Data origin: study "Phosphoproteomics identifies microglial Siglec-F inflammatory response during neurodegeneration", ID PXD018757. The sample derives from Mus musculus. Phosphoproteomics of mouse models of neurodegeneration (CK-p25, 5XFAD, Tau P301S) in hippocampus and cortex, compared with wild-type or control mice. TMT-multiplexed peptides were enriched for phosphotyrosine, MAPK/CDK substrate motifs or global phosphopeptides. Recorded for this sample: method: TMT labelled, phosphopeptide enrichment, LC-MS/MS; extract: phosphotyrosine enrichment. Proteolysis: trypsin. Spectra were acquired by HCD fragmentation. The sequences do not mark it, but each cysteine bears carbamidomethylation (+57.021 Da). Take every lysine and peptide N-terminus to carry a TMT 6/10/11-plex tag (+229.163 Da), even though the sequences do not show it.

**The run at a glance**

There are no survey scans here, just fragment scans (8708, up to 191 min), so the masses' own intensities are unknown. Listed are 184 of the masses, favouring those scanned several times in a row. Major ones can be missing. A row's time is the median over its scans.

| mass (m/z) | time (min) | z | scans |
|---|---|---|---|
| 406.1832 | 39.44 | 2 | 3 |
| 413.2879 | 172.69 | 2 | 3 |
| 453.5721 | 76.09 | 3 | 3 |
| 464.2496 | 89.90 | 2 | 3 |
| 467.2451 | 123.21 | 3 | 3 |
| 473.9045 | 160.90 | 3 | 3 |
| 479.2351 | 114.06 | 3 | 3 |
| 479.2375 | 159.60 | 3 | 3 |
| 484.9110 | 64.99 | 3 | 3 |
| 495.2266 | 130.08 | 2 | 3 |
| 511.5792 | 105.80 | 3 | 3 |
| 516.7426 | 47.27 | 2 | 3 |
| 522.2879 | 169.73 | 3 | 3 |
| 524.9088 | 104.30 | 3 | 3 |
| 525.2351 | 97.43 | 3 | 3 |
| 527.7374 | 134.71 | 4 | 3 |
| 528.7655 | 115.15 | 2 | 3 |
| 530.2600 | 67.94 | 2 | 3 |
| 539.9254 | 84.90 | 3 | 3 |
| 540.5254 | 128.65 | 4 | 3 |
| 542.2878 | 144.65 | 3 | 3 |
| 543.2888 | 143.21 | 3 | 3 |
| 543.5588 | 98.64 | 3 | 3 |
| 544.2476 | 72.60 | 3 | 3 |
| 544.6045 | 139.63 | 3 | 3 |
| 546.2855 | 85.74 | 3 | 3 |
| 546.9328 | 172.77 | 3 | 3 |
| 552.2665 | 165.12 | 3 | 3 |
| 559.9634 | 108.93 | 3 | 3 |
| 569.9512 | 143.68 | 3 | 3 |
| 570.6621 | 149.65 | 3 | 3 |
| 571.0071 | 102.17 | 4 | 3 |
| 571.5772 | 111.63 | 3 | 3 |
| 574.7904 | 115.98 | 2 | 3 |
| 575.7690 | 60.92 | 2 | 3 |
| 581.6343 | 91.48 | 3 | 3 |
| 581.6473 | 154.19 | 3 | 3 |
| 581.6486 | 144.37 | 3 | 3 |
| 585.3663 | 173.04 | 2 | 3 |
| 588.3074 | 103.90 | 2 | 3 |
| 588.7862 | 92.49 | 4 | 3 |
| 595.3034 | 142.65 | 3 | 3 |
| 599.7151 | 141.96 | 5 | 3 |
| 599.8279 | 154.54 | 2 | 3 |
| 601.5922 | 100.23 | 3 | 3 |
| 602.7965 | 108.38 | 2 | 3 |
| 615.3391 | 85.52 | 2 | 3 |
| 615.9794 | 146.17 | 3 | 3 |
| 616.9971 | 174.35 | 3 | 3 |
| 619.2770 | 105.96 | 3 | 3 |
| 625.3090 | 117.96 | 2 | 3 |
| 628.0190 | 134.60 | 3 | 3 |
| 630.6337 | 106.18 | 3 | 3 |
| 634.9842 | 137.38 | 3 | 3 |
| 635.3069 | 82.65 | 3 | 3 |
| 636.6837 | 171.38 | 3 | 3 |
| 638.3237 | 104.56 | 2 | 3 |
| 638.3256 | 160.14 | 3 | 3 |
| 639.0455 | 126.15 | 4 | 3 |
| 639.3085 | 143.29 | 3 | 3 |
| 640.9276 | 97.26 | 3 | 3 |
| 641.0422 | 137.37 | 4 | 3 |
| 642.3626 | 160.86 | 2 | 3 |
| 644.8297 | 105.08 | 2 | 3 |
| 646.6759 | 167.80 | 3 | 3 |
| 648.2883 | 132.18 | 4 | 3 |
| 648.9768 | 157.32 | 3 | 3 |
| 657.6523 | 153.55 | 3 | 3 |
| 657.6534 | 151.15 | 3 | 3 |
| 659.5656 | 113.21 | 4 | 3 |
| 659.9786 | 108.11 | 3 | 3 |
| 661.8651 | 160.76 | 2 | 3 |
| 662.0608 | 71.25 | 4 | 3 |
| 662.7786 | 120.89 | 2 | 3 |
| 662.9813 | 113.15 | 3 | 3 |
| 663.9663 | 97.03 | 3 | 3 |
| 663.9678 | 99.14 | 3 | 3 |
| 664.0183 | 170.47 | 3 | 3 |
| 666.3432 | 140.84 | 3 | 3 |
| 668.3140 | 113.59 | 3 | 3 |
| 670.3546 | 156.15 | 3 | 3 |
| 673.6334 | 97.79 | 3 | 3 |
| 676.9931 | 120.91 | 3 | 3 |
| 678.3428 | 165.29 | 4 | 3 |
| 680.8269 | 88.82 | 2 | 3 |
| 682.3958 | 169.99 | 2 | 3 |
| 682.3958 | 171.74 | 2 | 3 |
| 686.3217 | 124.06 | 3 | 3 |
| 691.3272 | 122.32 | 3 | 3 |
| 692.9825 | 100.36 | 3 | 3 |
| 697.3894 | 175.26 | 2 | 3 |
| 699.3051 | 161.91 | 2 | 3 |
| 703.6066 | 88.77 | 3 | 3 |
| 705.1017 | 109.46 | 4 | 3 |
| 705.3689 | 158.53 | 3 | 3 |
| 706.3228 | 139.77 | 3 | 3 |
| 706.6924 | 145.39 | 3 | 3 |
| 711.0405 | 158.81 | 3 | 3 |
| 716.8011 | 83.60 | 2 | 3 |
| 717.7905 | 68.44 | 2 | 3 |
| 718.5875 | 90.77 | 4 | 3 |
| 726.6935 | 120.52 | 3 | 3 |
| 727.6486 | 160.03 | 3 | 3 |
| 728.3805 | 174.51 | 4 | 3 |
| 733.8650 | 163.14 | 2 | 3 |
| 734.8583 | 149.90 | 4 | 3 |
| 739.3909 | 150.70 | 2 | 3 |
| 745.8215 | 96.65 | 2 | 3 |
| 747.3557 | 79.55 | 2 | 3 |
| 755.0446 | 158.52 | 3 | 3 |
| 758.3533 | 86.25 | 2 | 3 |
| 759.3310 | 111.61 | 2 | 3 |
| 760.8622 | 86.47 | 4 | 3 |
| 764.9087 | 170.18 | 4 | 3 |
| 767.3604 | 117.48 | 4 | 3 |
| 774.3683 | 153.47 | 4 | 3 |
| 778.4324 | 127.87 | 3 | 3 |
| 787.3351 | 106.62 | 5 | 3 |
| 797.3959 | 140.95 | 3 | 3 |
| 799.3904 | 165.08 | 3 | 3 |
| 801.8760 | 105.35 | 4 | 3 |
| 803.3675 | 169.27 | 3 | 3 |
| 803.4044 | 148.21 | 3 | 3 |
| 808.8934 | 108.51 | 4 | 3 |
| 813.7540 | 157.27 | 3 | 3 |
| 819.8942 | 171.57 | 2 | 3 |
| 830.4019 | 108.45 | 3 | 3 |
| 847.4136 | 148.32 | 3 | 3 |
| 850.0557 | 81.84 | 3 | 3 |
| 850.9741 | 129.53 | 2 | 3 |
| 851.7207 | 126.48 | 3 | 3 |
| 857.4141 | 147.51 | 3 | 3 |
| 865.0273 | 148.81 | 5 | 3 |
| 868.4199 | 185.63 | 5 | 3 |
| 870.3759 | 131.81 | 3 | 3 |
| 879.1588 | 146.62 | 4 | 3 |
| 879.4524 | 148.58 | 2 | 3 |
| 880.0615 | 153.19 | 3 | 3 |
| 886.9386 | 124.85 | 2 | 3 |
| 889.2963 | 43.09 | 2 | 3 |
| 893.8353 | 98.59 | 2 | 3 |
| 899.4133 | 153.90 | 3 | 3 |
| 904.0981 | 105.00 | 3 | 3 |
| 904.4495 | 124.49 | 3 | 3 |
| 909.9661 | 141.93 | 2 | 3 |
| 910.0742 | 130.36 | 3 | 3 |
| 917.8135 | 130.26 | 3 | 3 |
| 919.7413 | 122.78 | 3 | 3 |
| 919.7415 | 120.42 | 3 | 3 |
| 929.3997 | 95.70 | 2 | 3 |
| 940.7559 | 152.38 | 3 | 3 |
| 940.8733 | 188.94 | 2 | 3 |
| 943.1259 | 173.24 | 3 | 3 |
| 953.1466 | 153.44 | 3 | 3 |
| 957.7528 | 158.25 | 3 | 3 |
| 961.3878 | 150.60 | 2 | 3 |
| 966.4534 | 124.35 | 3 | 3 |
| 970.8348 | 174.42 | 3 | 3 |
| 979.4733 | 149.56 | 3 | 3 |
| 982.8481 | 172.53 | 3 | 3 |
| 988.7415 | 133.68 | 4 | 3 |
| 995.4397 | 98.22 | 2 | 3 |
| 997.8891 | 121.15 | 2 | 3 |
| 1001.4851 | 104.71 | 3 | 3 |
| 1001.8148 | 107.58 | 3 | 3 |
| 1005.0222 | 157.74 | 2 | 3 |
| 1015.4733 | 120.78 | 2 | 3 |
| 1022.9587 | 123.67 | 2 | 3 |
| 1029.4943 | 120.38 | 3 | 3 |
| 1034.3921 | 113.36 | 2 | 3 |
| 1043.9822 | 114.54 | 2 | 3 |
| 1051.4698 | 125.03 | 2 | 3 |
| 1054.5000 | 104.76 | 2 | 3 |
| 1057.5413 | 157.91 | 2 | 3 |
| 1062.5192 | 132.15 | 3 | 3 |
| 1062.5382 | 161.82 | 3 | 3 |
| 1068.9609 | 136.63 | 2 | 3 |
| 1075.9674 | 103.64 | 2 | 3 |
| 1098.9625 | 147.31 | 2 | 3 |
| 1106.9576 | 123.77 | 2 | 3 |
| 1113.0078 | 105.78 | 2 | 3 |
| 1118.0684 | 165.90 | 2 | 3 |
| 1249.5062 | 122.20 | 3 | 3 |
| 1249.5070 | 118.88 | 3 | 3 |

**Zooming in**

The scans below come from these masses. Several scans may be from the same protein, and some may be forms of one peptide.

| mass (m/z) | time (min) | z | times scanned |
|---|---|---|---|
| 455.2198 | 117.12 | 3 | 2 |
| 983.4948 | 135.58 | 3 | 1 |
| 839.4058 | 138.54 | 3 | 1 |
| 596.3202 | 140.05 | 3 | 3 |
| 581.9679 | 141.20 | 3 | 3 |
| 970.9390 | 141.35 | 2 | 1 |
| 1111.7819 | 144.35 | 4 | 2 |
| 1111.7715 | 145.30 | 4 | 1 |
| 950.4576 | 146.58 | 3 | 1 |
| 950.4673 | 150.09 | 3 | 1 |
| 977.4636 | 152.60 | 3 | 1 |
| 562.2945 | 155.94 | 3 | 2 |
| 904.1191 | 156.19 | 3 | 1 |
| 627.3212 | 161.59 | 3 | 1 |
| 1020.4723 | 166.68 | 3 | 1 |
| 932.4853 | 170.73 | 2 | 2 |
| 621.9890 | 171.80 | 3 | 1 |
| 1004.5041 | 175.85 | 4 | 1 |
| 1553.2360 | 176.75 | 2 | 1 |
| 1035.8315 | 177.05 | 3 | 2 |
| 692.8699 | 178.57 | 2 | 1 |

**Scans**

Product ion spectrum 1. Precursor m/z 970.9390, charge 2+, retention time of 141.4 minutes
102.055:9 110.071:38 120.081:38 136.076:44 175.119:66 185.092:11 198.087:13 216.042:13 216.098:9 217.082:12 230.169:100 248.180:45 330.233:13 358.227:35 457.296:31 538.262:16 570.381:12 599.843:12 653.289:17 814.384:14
Suggested sequence: QVICVY(ph)TDDFTDR
Match confidence: probable, 90%
Also possible: QVICVYT(ph)DDFTDR (outside chance, 5%)
The doubt is over which residue is modified.
Peak labels, assuming the first:
120.081: F immonium
136.076: Y immonium
175.119: y1
216.042: Y(ph) immonium
217.082: internal-TD
230.169: intact tag
330.233: a1
358.227: b1
457.296: b2
538.262: y4
570.381: b3
653.289: y5

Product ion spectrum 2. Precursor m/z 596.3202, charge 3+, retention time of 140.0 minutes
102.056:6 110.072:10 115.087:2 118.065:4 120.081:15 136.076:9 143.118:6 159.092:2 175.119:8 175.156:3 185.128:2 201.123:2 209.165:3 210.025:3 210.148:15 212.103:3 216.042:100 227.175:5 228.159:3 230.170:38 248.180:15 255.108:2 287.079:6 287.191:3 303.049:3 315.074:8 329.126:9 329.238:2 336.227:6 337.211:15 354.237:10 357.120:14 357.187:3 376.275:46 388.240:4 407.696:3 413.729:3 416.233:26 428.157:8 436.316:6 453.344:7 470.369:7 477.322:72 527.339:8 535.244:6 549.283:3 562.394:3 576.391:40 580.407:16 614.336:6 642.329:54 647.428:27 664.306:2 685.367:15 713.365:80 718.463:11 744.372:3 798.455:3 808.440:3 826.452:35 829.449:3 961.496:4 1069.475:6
Suggested sequence: GEPEALY(ph)AAVTK
Match confidence: secure, 99%
Also possible: none
Peak labels:
102.056: E immonium
136.076: Y immonium
185.128: internal-AL
201.123: internal-VT
216.042: Y(ph) immonium
230.170: intact tag
287.079: internal-Y(ph)A-CO
287.191: b1
315.074: internal-Y(ph)A
329.126: internal-LY(ph)-CO
357.120: internal-LY(ph)
376.275: y1
388.240: a2
416.233: b2
428.157: internal-ALY(ph)
477.322: y2
576.391: y3
614.336: a4
642.329: b4
647.428: y4
685.367: a5
713.365: b5
718.463: y5
798.455: a6
808.440: b6-H2O
826.452: b6
961.496: y6
1069.475: b7

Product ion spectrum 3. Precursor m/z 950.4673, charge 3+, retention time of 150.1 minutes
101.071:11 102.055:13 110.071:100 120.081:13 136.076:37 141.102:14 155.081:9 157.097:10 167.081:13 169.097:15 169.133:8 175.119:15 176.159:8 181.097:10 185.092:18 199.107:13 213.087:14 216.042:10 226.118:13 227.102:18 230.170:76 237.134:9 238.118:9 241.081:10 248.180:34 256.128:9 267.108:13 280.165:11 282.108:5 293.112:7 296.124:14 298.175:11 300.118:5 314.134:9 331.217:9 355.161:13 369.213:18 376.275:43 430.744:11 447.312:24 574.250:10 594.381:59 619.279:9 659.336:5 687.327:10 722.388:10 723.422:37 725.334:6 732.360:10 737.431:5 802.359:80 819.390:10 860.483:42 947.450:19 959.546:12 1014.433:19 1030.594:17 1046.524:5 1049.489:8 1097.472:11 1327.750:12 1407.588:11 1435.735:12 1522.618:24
Suggested sequence: TY(ph)IDPDTYEDPSLAVHEFAK
Match confidence: secure, 99%
Also possible: none
Peak labels:
102.055: E immonium
110.071: H immonium
120.081: F immonium
136.076: Y immonium
157.097: internal-PS-CO
167.081: internal-PS-H2O
185.092: internal-PS
213.087: internal-DP
216.042: Y(ph) immonium
230.170: intact tag
237.134: internal-VH
267.108: internal-HE
280.165: internal-PSL-H2O
282.108: internal-DPS-H2O
293.112: internal-YE
296.124: internal-PDT-H2O
298.175: internal-PSL
300.118: internal-DPS
314.134: internal-PDT
331.217: b1
369.213: internal-PSLA
376.275: y1
430.744: y5 2+
447.312: y2
574.250: b2
594.381: y3
659.336: a3
687.327: b3
723.422: y4
802.359: b4
860.483: y5
959.546: y6
1014.433: b6
1030.594: y7
1097.472: b7-H2O
1327.750: y10
1407.588: b9
1522.618: b10

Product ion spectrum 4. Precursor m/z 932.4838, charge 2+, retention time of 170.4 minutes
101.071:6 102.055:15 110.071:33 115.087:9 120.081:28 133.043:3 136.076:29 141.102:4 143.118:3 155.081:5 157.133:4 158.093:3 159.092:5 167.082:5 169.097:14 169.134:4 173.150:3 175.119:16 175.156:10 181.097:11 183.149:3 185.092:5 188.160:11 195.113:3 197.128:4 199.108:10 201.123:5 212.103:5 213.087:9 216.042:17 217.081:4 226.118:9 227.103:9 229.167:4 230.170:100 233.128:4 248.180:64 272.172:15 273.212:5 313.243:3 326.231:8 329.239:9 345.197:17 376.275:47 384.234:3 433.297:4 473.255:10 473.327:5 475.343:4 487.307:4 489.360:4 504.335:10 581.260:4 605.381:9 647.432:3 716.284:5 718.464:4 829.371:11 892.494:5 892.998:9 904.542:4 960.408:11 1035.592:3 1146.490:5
Suggested sequence: DQY(ph)LMWLTQK
Match confidence: secure, 99%
Also possible: none
Peak labels:
101.071: Q immonium
136.076: Y immonium
159.092: W immonium
216.042: Y(ph) immonium
230.170: intact tag
345.197: b1
376.275: y1
473.255: b2
487.307: y2-NH3
504.335: y2
605.381: y3
716.284: b3
718.464: y4
829.371: b4
904.542: y5
960.408: b5
1035.592: y6
1146.490: b6

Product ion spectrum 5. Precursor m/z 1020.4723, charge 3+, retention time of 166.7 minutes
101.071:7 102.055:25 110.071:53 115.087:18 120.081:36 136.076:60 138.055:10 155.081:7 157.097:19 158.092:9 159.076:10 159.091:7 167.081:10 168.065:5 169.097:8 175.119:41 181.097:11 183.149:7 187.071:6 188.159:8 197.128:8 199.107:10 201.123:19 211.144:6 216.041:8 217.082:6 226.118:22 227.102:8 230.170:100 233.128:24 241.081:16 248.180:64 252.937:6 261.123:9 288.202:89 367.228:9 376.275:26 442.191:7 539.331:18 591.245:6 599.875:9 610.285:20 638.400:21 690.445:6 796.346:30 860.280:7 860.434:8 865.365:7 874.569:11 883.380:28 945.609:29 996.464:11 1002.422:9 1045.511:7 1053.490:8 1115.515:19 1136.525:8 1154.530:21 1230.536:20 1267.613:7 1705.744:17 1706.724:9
Suggested sequence: CGYGESLGTLSPYSQDIY(ph)ENLDLR
Match confidence: secure, 99%
Also possible: none
Peak labels:
101.071: Q immonium
102.055: E immonium
136.076: Y immonium
158.092: y1-NH3
175.119: y1
216.041: Y(ph) immonium
230.170: intact tag
288.202: y2
610.285: b3
796.346: b5
865.365: b6-H2O
883.380: b6
996.464: b7
1002.422: y7
1053.490: b8
1115.515: y8
1136.525: b9-H2O
1154.530: b9
1230.536: y9
1267.613: b10
1705.744: y13

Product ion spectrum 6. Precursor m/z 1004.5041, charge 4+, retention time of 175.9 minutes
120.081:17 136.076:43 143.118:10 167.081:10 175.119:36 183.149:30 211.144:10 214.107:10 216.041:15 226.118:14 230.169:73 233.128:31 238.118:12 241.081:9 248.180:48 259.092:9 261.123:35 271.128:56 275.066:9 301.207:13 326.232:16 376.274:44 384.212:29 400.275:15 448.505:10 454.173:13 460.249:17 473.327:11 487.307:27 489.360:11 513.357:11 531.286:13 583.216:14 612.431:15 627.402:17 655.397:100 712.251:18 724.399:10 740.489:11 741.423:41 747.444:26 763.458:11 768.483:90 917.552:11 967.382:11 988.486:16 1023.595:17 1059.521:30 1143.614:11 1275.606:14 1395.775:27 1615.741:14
Suggested sequence: AVSPAIPSAPLY(ph)EEITYSGISDGLSQASCPLAGLDR
Match confidence: uncertain, 45%
Also possible: AVSPAIPSAPLYEEITY(ph)SGISDGLSQASCPLAGLDR (outside chance, 35%)
The doubt is over which residue is modified.
Peak labels, assuming the first:
136.076: Y immonium
175.119: y1
216.041: Y(ph) immonium
230.169: intact tag
301.207: b1
400.275: b2
454.173: internal-PLY(ph)
460.249: y4
487.307: b3
531.286: y5
583.216: internal-PLY(ph)E
627.402: a5
655.397: b5
724.399: y7-NH3
740.489: a6
741.423: y7
768.483: b6
988.486: y9
1023.595: b9
1059.521: y10
1615.741: y30-NH3 2+

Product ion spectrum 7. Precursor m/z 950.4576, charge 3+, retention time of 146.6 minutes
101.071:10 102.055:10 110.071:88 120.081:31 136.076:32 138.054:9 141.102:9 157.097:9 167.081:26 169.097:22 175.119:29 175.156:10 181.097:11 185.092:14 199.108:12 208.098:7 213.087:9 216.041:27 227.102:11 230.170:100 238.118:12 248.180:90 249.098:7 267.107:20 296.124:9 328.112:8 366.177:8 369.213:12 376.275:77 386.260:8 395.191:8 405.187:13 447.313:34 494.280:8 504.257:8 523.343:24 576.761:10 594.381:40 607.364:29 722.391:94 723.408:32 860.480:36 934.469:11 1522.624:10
The same precursor as scan 3, but 4 min earlier. A modification may sit on another residue here, which would move the fragments between the two sites. Recurring here: that scan's b10, y1, y2, y3 and y5.
Suggested sequence: TYIDPDTY(ph)EDPSLAVHEFAK
Match confidence: favoured, 75%
Also possible: TYIDPDT(ph)YEDPSLAVHEFAK (outside chance, 10%)
The doubt is over which residue is modified.
Peak labels, assuming the first:
102.055: E immonium
110.071: H immonium
120.081: F immonium
136.076: Y immonium
157.097: internal-PS-CO
167.081: internal-PS-H2O
185.092: internal-PS
213.087: internal-DP
216.041: Y(ph) immonium
230.170: intact tag
249.098: internal-HE-H2O
267.107: internal-HE
328.112: internal-DPD
366.177: internal-VHE
369.213: internal-PSLA
376.275: y1
447.313: y2
494.280: b2
594.381: y3
607.364: b3
722.391: b4
860.480: y5
934.469: b6
1522.624: b10

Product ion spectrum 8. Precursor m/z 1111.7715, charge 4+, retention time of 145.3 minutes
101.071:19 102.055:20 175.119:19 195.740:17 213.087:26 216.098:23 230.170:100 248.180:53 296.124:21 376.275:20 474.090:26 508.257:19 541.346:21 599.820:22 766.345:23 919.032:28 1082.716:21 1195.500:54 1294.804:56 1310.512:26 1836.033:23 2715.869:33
Suggested sequence: YDEEGGGEEDQDY(ph)DLSQLQQPDTVEPDAIKPVGIR
Match confidence: favoured, 75%
Also possible: YDEEGGGEEDQDYDLS(ph)QLQQPDTVEPDAIKPVGIR (outside chance, 15%)
The doubt is over which residue is modified.
Peak labels, assuming the first:
101.071: Q immonium
102.055: E immonium
175.119: y1
230.170: intact tag
474.090: internal-DY(ph)D
508.257: b2
541.346: y5
766.345: b4
1082.716: y8
1195.500: b9
1294.804: y10
1310.512: b10
1836.033: y15

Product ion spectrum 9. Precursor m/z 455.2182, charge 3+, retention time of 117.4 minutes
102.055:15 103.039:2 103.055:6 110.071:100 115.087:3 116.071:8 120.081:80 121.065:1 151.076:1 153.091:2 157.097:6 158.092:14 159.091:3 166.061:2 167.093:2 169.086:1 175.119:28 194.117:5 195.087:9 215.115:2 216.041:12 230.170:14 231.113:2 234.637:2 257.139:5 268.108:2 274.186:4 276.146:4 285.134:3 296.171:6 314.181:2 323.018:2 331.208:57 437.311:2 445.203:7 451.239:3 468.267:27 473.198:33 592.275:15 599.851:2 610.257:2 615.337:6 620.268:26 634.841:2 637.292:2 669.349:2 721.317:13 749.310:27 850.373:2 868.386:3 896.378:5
Suggested sequence: Y(ph)FEFHGVR
Match confidence: secure, 99%
Also possible: none
Peak labels:
102.055: E immonium
110.071: H immonium
120.081: F immonium
157.097: internal-GV
158.092: y1-NH3
167.093: internal-HG-CO
175.119: y1
195.087: internal-HG
216.041: Y(ph) immonium
230.170: intact tag
234.637: y4 2+
257.139: internal-FH-CO
274.186: y2
285.134: internal-FH
314.181: y3-NH3
331.208: y3
445.203: a1
451.239: y4-NH3
468.267: y4
473.198: b1
592.275: a2
615.337: y5
620.268: b2
721.317: a3
749.310: b3
868.386: a4
896.378: b4

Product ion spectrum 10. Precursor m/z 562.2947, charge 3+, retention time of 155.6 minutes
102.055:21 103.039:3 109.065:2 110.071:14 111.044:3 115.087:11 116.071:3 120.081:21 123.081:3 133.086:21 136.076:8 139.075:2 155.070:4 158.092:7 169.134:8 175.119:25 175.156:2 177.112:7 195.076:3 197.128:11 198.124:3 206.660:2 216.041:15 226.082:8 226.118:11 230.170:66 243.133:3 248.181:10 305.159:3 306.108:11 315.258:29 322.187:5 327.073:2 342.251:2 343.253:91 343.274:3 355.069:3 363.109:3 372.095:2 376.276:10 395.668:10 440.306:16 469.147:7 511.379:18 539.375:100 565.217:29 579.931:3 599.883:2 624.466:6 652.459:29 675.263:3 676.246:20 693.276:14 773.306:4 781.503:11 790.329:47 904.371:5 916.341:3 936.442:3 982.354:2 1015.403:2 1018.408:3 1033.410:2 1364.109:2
Suggested sequence: IPVIENPQY(ph)FR
Match confidence: secure, 99%
Also possible: none
Peak labels:
102.055: E immonium
120.081: F immonium
136.076: Y immonium
158.092: y1-NH3
169.134: internal-PV-CO
175.119: y1
197.128: internal-PV
198.124: internal-PQ-CO
216.041: Y(ph) immonium
226.118: internal-PQ
230.170: intact tag
243.133: internal-IE
305.159: y2-NH3
315.258: a1
322.187: y2
343.253: b1
372.095: internal-QY(ph)
395.668: y5 2+
440.306: b2
469.147: internal-PQY(ph)
511.379: a3
539.375: b3
565.217: y3
624.466: a4
652.459: b4
675.263: y4-H2O
676.246: y4-NH3
693.276: y4
773.306: y5-NH3
781.503: b5
790.329: y5
904.371: y6
1015.403: y7-H2O
1033.410: y7

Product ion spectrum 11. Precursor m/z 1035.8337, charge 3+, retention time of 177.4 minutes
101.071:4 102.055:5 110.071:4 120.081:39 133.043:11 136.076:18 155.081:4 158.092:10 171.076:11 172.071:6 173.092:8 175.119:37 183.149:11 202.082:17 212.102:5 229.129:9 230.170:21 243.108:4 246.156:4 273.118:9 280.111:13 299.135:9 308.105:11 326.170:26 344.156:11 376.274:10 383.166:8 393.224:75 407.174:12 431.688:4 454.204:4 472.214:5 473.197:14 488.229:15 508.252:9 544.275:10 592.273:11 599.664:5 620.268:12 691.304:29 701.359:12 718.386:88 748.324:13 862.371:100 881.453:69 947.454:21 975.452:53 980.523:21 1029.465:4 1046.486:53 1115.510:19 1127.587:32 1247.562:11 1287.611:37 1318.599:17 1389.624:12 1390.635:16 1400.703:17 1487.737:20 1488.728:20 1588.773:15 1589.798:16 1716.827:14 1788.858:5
Suggested sequence: Y(ph)FAGNLASGGAAGATSLCFVYPLDFAR
Match confidence: secure, 99%
Also possible: none
Peak labels:
120.081: F immonium
133.043: C(cam) immonium
136.076: Y immonium
155.081: internal-AT-H2O
158.092: y1-NH3
172.071: internal-GN
173.092: internal-AT
175.119: y1
202.082: internal-SGG
229.129: y2-NH3
230.170: intact tag
243.108: internal-AGN
246.156: y2
273.118: internal-ASGG
280.111: internal-CF-CO
308.105: internal-CF
326.170: internal-PLD
393.224: y3
407.174: internal-CFV
473.197: b1
508.252: y4
544.275: internal-PLDFA
592.273: a2
620.268: b2
691.304: b3
701.359: y6-NH3
718.386: y6
748.324: b4
862.371: b5
881.453: y7
947.454: a6
975.452: b6
980.523: y8
1029.465: b7-NH3
1046.486: b7
1115.510: b8-H2O
1127.587: y9
1247.562: b10
1287.611: y10
1318.599: b11
1389.624: b12
1390.635: b12 isotope
1400.703: y11
1487.737: y12
1488.728: y12 isotope
1588.773: y13
1716.827: y15

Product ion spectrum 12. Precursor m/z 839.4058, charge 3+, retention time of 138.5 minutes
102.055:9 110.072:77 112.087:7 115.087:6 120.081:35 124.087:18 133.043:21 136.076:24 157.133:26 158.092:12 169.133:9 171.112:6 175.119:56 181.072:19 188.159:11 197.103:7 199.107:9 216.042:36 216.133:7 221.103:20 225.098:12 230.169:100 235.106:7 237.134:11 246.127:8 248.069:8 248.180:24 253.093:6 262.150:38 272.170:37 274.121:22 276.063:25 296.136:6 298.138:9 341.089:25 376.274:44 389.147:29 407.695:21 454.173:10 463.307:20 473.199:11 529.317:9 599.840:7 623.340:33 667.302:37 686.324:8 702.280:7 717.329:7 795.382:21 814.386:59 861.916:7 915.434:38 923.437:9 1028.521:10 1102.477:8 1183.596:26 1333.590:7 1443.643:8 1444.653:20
Suggested sequence: Y(ph)YRPTEVDFLQGDCSK
Match confidence: uncertain, 60%
Also possible: YY(ph)RPTEVDFLQGDCSK (outside chance, 35%)
The doubt is over which residue is modified.
Peak labels, assuming the first:
102.055: E immonium
112.087: R-NH3 immonium
120.081: F immonium
133.043: C(cam) immonium
136.076: Y immonium
216.042: Y(ph) immonium
230.169: intact tag
376.274: y1
463.307: y2
473.199: b1
623.340: y3
667.302: b8 2+
795.382: y5
814.386: y12 2+
923.437: y6
1102.477: b6-NH3
1183.596: y8
1333.590: b8

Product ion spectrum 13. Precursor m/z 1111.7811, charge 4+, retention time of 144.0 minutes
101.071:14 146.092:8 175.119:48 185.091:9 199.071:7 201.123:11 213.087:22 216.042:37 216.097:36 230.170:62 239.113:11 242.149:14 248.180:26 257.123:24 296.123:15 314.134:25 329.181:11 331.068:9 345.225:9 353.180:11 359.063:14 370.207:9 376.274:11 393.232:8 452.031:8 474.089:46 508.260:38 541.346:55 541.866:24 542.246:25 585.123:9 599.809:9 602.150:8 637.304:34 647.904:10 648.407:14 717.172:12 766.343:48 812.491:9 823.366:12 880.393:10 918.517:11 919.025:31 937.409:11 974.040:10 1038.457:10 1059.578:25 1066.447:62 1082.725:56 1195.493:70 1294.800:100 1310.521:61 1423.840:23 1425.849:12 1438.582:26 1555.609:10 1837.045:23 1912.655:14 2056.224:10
Suggested sequence: YDEEGGGEEDQDY(ph)DLSQLQQPDTVEPDAIKPVGIR
Match confidence: favoured, 80%
Also possible: YDEEGGGEEDQDYDLS(ph)QLQQPDTVEPDAIKPVGIR (outside chance, 15%)
The doubt is over which residue is modified.
Peak labels, assuming the first:
101.071: Q immonium
175.119: y1
185.091: internal-PD-CO
201.123: internal-LS
213.087: internal-PD
216.042: Y(ph) immonium
216.097: internal-SQ
230.170: intact tag
242.149: internal-QL
257.123: internal-QQ
296.123: internal-PDT-H2O
314.134: internal-PDT
329.181: internal-LSQ
331.068: internal-DY(ph)-CO
345.225: y3
359.063: internal-DY(ph)
370.207: internal-QLQ
393.232: b1
474.089: internal-DY(ph)D
508.260: b2
541.346: y5
541.866: y8 2+
542.246: internal-PDTVE
602.150: internal-DQDY(ph)
637.304: b3
647.904: y10 2+
648.407: y10 2+ isotope
766.343: b4
812.491: y13 2+
823.366: b5
880.393: b6
918.517: y15 2+
937.409: b7
974.040: y16-NH3 2+
1038.457: a8
1066.447: b8
1082.725: y8
1195.493: b9
1294.800: y10
1310.521: b10
1423.840: y11
1438.582: b11

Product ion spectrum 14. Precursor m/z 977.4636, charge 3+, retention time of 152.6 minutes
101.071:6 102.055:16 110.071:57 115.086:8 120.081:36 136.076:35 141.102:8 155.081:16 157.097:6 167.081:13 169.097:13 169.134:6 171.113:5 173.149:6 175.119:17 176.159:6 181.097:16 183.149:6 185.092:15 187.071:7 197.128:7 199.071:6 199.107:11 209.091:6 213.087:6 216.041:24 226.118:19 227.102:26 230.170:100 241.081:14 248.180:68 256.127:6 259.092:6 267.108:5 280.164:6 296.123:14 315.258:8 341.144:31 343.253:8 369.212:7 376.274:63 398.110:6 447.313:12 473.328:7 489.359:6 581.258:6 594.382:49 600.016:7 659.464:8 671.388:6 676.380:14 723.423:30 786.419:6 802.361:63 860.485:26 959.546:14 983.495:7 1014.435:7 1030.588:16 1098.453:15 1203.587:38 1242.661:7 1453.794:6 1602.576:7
Suggested sequence: TY(ph)IDPDTY(ph)EDPSLAVHEFAK via the M+1 peak
Match confidence: probable, 85%
Also possible: TY(ph)IDPDT(ph)YEDPSLAVHEFAK via the M+1 peak (outside chance, 10%)
The doubt is over which residue is modified.
Peak labels, assuming the first:
102.055: E immonium
110.071: H immonium
120.081: F immonium
136.076: Y immonium
216.041: Y(ph) immonium
230.170: intact tag
369.212: internal-PSLA
376.274: y1
447.313: y2
594.382: y3
723.423: y4
786.419: y12 2+
802.361: b4
860.485: y5
959.546: y6
1014.435: b6
1030.588: y7
1602.576: b10

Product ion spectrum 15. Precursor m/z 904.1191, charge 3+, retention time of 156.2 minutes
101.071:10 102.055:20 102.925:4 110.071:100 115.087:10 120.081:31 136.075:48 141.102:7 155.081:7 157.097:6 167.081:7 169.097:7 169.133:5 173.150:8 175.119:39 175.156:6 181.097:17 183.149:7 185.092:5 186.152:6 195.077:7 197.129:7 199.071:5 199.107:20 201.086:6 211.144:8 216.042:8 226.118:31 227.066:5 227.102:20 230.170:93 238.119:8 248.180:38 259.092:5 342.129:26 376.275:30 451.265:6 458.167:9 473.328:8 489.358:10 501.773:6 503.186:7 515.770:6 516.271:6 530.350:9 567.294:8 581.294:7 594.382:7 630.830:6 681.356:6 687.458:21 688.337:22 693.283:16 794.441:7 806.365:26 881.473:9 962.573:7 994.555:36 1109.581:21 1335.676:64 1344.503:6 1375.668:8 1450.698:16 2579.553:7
Suggested sequence: KEY(ph)AMVDPEDISITELYR
Match confidence: secure, 99%
Also possible: none
Peak labels:
102.055: E immonium
136.075: Y immonium
175.119: y1
216.042: Y(ph) immonium
230.170: intact tag
342.129: internal-DPE
451.265: y3
515.770: b4 2+
516.271: b4 2+ isotope
581.294: b5 2+
630.830: b6 2+
681.356: y5
688.337: b7 2+
794.441: y6
881.473: y7
994.555: y8
1109.581: y9
1335.676: y11
1375.668: b7
1450.698: y12

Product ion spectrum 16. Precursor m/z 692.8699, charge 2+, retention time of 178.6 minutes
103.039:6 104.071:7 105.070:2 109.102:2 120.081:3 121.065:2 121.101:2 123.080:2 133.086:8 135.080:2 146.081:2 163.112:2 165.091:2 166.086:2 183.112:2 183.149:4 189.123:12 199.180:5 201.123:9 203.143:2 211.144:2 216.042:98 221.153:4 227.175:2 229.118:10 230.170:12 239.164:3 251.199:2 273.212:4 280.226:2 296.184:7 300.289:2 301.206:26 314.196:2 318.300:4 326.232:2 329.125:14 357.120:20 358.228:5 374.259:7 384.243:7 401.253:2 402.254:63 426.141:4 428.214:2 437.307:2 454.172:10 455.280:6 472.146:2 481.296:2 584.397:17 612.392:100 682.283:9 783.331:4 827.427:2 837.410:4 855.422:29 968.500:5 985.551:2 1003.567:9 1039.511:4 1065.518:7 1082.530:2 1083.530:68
Suggested sequence: ATPIY(ph)LDILG
Match confidence: secure, 99%
Also possible: none
Peak labels:
183.149: internal-PI-CO
189.123: y2
199.180: internal-IL-CO
201.123: internal-LD-CO
211.144: internal-PI
216.042: Y(ph) immonium
227.175: internal-IL
229.118: internal-LD
230.170: intact tag
273.212: a1
301.206: b1
329.125: internal-IY(ph)-CO
357.120: internal-IY(ph)
374.259: a2
384.243: b2-H2O
402.254: b2
454.172: internal-PIY(ph)
472.146: internal-Y(ph)LD
481.296: b3-H2O
584.397: a4
612.392: b4
682.283: internal-PIY(ph)LD
827.427: a5
837.410: b5-H2O
855.422: b5
968.500: b6
1065.518: b7-H2O
1083.530: b7

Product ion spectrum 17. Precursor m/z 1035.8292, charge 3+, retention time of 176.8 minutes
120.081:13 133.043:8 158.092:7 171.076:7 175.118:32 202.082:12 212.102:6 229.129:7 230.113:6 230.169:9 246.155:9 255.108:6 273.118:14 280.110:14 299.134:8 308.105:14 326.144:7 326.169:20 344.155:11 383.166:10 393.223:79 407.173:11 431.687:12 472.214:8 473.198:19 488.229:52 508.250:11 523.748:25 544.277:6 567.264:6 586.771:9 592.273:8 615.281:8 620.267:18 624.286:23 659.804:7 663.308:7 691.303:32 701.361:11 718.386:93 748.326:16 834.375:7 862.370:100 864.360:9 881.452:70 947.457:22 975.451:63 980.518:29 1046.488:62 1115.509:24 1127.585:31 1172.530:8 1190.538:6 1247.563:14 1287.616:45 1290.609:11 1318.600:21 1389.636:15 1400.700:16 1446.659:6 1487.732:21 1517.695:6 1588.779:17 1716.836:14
The same precursor as scan 11. Shared peaks include scan 11's y7, y8, y9, y10, y11, y12, y13 and y15.
Suggested sequence: Y(ph)FAGNLASGGAAGATSLCFVYPLDFAR
Match confidence: secure, 99%
Also possible: none
Peak labels:
120.081: F immonium
133.043: C(cam) immonium
158.092: y1-NH3
175.118: y1
202.082: internal-SGG
212.102: internal-GAT-H2O
229.129: y2-NH3
230.113: internal-GAT
230.169: intact tag
246.155: y2
273.118: internal-ASGG
280.110: internal-CF-CO
308.105: internal-CF
326.169: internal-PLD
393.223: y3
407.173: internal-CFV
473.198: b1
508.250: y4
544.277: internal-PLDFA
592.273: a2
620.267: b2
663.308: a3
691.303: b3
701.361: y6-NH3
718.386: y6
748.326: b4
834.375: a5
862.370: b5
881.452: y7
947.457: a6
975.451: b6
980.518: y8
1046.488: b7
1115.509: b8-H2O
1127.585: y9
1172.530: b9-H2O
1190.538: b9
1247.563: b10
1287.616: y10
1290.609: a11
1318.600: b11
1389.636: b12
1400.700: y11
1446.659: b13
1487.732: y12
1517.695: b14
1588.779: y13
1716.836: y15

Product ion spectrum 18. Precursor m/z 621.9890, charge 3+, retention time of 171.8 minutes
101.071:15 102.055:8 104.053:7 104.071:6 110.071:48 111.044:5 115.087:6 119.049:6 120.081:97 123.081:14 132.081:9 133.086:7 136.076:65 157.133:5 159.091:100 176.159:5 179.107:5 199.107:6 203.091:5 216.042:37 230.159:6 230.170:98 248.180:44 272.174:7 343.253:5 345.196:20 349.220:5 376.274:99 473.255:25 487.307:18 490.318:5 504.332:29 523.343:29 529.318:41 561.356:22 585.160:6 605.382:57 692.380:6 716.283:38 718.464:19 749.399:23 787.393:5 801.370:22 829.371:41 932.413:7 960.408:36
Same neutral mass as scan 4, at another charge. Shared peaks include that scan's b2, b3, b4, b5, y1, y2, y3 and y4.
Suggested sequence: DQY(ph)LMWLTQK
Match confidence: secure, 99%
Also possible: none
Peak labels:
101.071: Q immonium
104.053: M immonium
136.076: Y immonium
159.091: W immonium
216.042: Y(ph) immonium
230.170: intact tag
345.196: b1
376.274: y1
473.255: b2
487.307: y2-NH3
504.332: y2
605.382: y3
716.283: b3
718.464: y4
801.370: a4
829.371: b4
932.413: a5
960.408: b5

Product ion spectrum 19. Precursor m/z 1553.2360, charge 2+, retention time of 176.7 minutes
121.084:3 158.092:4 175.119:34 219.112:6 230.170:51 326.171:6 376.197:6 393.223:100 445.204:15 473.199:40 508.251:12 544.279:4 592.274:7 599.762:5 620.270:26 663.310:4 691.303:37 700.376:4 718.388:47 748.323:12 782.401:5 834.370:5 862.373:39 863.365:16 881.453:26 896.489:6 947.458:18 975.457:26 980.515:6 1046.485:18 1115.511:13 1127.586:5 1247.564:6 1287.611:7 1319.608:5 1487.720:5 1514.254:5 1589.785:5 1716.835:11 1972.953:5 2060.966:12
Same neutral mass as scan 17, at another charge and at about the same time. The peaks in common include scan 17's y4, y6, y7, y8, y9, y10, y12 and y15.
Suggested sequence: Y(ph)FAGNLASGGAAGATSLCFVYPLDFAR
Match confidence: secure, 99%
Also possible: none
Peak labels:
158.092: y1-NH3
175.119: y1
219.112: internal-FA
230.170: intact tag
326.171: internal-PLD
376.197: y3-NH3
393.223: y3
445.204: a1
473.199: b1
508.251: y4
544.279: internal-PLDFA
592.274: a2
620.270: b2
663.310: a3
691.303: b3
700.376: y6-H2O
718.388: y6
748.323: b4
834.370: a5
862.373: b5
881.453: y7
947.458: a6
975.457: b6
980.515: y8
1046.485: b7
1115.511: b8-H2O
1127.586: y9
1247.564: b10
1287.611: y10
1487.720: y12
1716.835: y15
1972.953: y19

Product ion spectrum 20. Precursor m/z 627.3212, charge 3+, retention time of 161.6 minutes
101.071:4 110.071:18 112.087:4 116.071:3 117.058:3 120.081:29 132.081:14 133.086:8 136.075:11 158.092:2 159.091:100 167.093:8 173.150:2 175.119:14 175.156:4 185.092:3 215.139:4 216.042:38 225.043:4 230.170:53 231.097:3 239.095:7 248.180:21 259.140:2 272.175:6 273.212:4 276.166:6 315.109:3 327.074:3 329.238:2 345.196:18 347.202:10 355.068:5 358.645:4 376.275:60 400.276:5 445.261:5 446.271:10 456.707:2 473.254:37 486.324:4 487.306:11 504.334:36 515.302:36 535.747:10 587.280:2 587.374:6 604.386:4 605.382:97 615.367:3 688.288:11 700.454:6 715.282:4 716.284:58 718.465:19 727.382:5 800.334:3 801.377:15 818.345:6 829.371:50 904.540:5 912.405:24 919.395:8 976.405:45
Against scan 4, the neutral mass is about 15.99 Da heavier. Shared peaks include scan 4's b2, b3, b4, y1, y2, y3, y4 and y5. Shifted by that mass: scan 4's b5 to 976.405.
Suggested sequence: DQY(ph)LM(ox)WLTQK
Match confidence: secure, 99%
Also possible: none
Peak labels:
101.071: Q immonium
136.075: Y immonium
159.091: W immonium
215.139: internal-LT
216.042: Y(ph) immonium
230.170: intact tag
345.196: b1
376.275: y1
445.261: a2
473.254: b2
486.324: y2-H2O
487.306: y2-NH3
504.334: y2
587.374: y3-H2O
605.382: y3
688.288: a3
700.454: y4-H2O
716.284: b3
718.465: y4
801.377: a4
829.371: b4
904.540: y5
912.405: b5-CH4SO
976.405: b5

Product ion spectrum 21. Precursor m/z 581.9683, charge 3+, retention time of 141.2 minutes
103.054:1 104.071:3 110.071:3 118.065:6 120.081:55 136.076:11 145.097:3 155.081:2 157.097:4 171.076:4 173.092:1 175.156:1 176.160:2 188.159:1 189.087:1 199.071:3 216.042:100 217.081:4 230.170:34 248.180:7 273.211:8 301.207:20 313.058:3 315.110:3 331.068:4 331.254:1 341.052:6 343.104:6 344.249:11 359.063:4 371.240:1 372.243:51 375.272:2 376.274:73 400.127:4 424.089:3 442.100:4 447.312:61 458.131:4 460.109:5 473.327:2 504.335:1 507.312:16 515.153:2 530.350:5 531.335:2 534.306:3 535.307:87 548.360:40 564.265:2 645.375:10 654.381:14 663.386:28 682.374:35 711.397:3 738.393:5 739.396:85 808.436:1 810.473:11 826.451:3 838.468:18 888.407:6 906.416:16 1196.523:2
Suggested sequence: AAYFGVY(ph)DTAK
Match confidence: secure, 99%
Also possible: none
Peak labels:
120.081: F immonium
136.076: Y immonium
145.097: internal-TA-CO
155.081: internal-TA-H2O
157.097: internal-GV
173.092: internal-TA
189.087: internal-DT-CO
199.071: internal-DT-H2O
216.042: Y(ph) immonium
217.081: internal-DT
230.170: intact tag
273.211: a1
301.207: b1
315.110: internal-VY(ph)-CO
331.068: internal-Y(ph)D-CO
343.104: internal-VY(ph)
344.249: a2
359.063: internal-Y(ph)D
372.243: b2
376.274: y1
400.127: internal-GVY(ph)
442.100: internal-Y(ph)DT-H2O
447.312: y2
458.131: internal-VY(ph)D
460.109: internal-Y(ph)DT
507.312: a3
515.153: internal-GVY(ph)D
530.350: y3-H2O
531.335: y3-NH3
535.307: b3
548.360: y3
645.375: y4-H2O
654.381: a4
663.386: y4
682.374: b4
711.397: a5
739.396: b5
810.473: a6
838.468: b6
888.407: y5-H2O
906.416: y5
1196.523: b8

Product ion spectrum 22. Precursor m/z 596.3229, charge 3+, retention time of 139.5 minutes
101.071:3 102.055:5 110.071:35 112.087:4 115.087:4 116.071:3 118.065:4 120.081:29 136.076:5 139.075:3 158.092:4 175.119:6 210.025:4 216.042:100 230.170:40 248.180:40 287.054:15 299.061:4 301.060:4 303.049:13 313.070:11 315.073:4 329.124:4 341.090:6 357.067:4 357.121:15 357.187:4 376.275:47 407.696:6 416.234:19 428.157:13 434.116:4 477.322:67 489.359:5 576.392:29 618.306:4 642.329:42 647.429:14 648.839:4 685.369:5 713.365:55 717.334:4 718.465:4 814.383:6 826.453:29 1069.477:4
Same precursor as scan 2. Recurring here: that scan's b5, b6, b7, y1, y2, y3, y4 and y5.
Suggested sequence: GEPEALY(ph)AAVTK
Match confidence: secure, 99%
Also possible: none
Peak labels:
102.055: E immonium
136.076: Y immonium
216.042: Y(ph) immonium
230.170: intact tag
315.073: internal-Y(ph)A
329.124: internal-LY(ph)-CO
357.121: internal-LY(ph)
376.275: y1
416.234: b2
428.157: internal-ALY(ph)
477.322: y2
576.392: y3
642.329: b4
647.429: y4
685.369: a5
713.365: b5
718.465: y5
826.453: b6
1069.477: b7

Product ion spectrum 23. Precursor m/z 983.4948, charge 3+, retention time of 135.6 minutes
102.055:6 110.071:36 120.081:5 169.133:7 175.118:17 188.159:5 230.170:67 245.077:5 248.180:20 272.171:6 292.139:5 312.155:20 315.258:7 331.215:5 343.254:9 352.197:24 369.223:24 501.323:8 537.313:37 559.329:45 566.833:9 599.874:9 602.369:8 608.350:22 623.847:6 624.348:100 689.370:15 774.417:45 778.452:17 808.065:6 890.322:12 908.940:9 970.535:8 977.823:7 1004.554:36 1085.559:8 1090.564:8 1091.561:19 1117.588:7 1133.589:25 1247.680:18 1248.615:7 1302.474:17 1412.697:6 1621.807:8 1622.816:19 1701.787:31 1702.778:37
Suggested sequence: LTDSKEDPIY(ph)DEPEGLAPAPPR
Match confidence: secure, 99%
Also possible: none
Peak labels:
102.055: E immonium
175.118: y1
230.170: intact tag
245.077: internal-ED
272.171: y2
315.258: a1
343.254: b1
352.197: y3-NH3
369.223: y3
537.313: y5
559.329: b3
566.833: b6 2+
608.350: y6
624.348: b7 2+
689.370: internal-DSKE
778.452: y8
977.823: p-NH3 3+
1004.554: y10
1133.589: y11
1247.680: b7
1248.615: y12
1701.787: y15
1702.778: y15 isotope

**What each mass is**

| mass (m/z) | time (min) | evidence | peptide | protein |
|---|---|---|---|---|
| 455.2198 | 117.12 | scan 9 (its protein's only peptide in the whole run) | Y(ph)FEFHGVR | Sult4a1 (rests on one peptide) |
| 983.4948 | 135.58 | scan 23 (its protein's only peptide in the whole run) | LTDSKEDPIY(ph)DEPEGLAPAPPR | Dok1 (rests on one peptide) |
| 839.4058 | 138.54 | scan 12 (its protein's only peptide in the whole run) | Y(ph)YRPTEVDFLQGDCSK (site uncertain) | Gmds (rests on one peptide) |
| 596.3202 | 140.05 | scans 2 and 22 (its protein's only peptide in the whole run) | GEPEALY(ph)AAVTK | Itsn2 (rests on one peptide) |
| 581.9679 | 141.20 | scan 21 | AAYFGVY(ph)DTAK | Slc25a4 |
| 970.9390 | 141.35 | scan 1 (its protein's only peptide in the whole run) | QVICVY(ph)TDDFTDR (site uncertain) | Bles03 (rests on one peptide) |
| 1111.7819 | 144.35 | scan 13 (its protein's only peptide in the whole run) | YDEEGGGEEDQDY(ph)DLSQLQQPDTVEPDAIKPVGIR (site uncertain) | Cdh2 (rests on one peptide) |
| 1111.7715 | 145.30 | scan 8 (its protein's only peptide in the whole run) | YDEEGGGEEDQDY(ph)DLSQLQQPDTVEPDAIKPVGIR (site uncertain) | Cdh2 (rests on one peptide) |
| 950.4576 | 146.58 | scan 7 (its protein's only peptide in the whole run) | TYIDPDTY(ph)EDPSLAVHEFAK (site uncertain) | Epha6 (rests on one peptide) |
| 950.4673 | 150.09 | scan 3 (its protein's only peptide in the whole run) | TY(ph)IDPDTYEDPSLAVHEFAK | Epha6 (rests on one peptide) |
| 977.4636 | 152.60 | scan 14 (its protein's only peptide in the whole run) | TY(ph)IDPDTY(ph)EDPSLAVHEFAK via the M+1 peak (site uncertain) | Epha6 (rests on one peptide) |
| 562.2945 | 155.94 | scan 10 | IPVIENPQY(ph)FR | Ntrk3 |
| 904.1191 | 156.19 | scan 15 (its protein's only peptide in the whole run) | KEY(ph)AMVDPEDISITELYR | Dock4 (rests on one peptide) |
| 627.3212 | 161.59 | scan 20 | DQY(ph)LM(ox)WLTQK | Pik3r1 |
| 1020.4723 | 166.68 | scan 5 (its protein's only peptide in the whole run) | CGYGESLGTLSPYSQDIY(ph)ENLDLR | Ablim3 (rests on one peptide) |
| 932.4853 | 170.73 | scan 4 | DQY(ph)LMWLTQK | Pik3r1 |
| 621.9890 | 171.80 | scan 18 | DQY(ph)LMWLTQK | Pik3r1 |
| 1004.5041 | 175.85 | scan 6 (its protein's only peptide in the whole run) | AVSPAIPSAPLY(ph)EEITYSGISDGLSQASCPLAGLDR (site uncertain) | Mgrn1 (rests on one peptide) |
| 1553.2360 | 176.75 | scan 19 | Y(ph)FAGNLASGGAAGATSLCFVYPLDFAR | Slc25a4 (or a close relative) |
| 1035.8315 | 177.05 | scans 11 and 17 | Y(ph)FAGNLASGGAAGATSLCFVYPLDFAR | Slc25a4 (or a close relative) |
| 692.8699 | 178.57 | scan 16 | ATPIY(ph)LDILG | Ntrk3 |

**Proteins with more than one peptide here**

- Scans 10 and 16: 2 peptides of NT-3 growth factor receptor (Ntrk3, Q6VNS1). These scans cover residues 508-518 and 816-825 of its 825 residues.
- Scans 11, 17, 19 and 21: 2 peptides of ADP/ATP translocase 1 (Slc25a4, P48962). These scans cover residues 112-138 and 189-199 of its 298 residues. 1 of the peptides could also come from a close relative.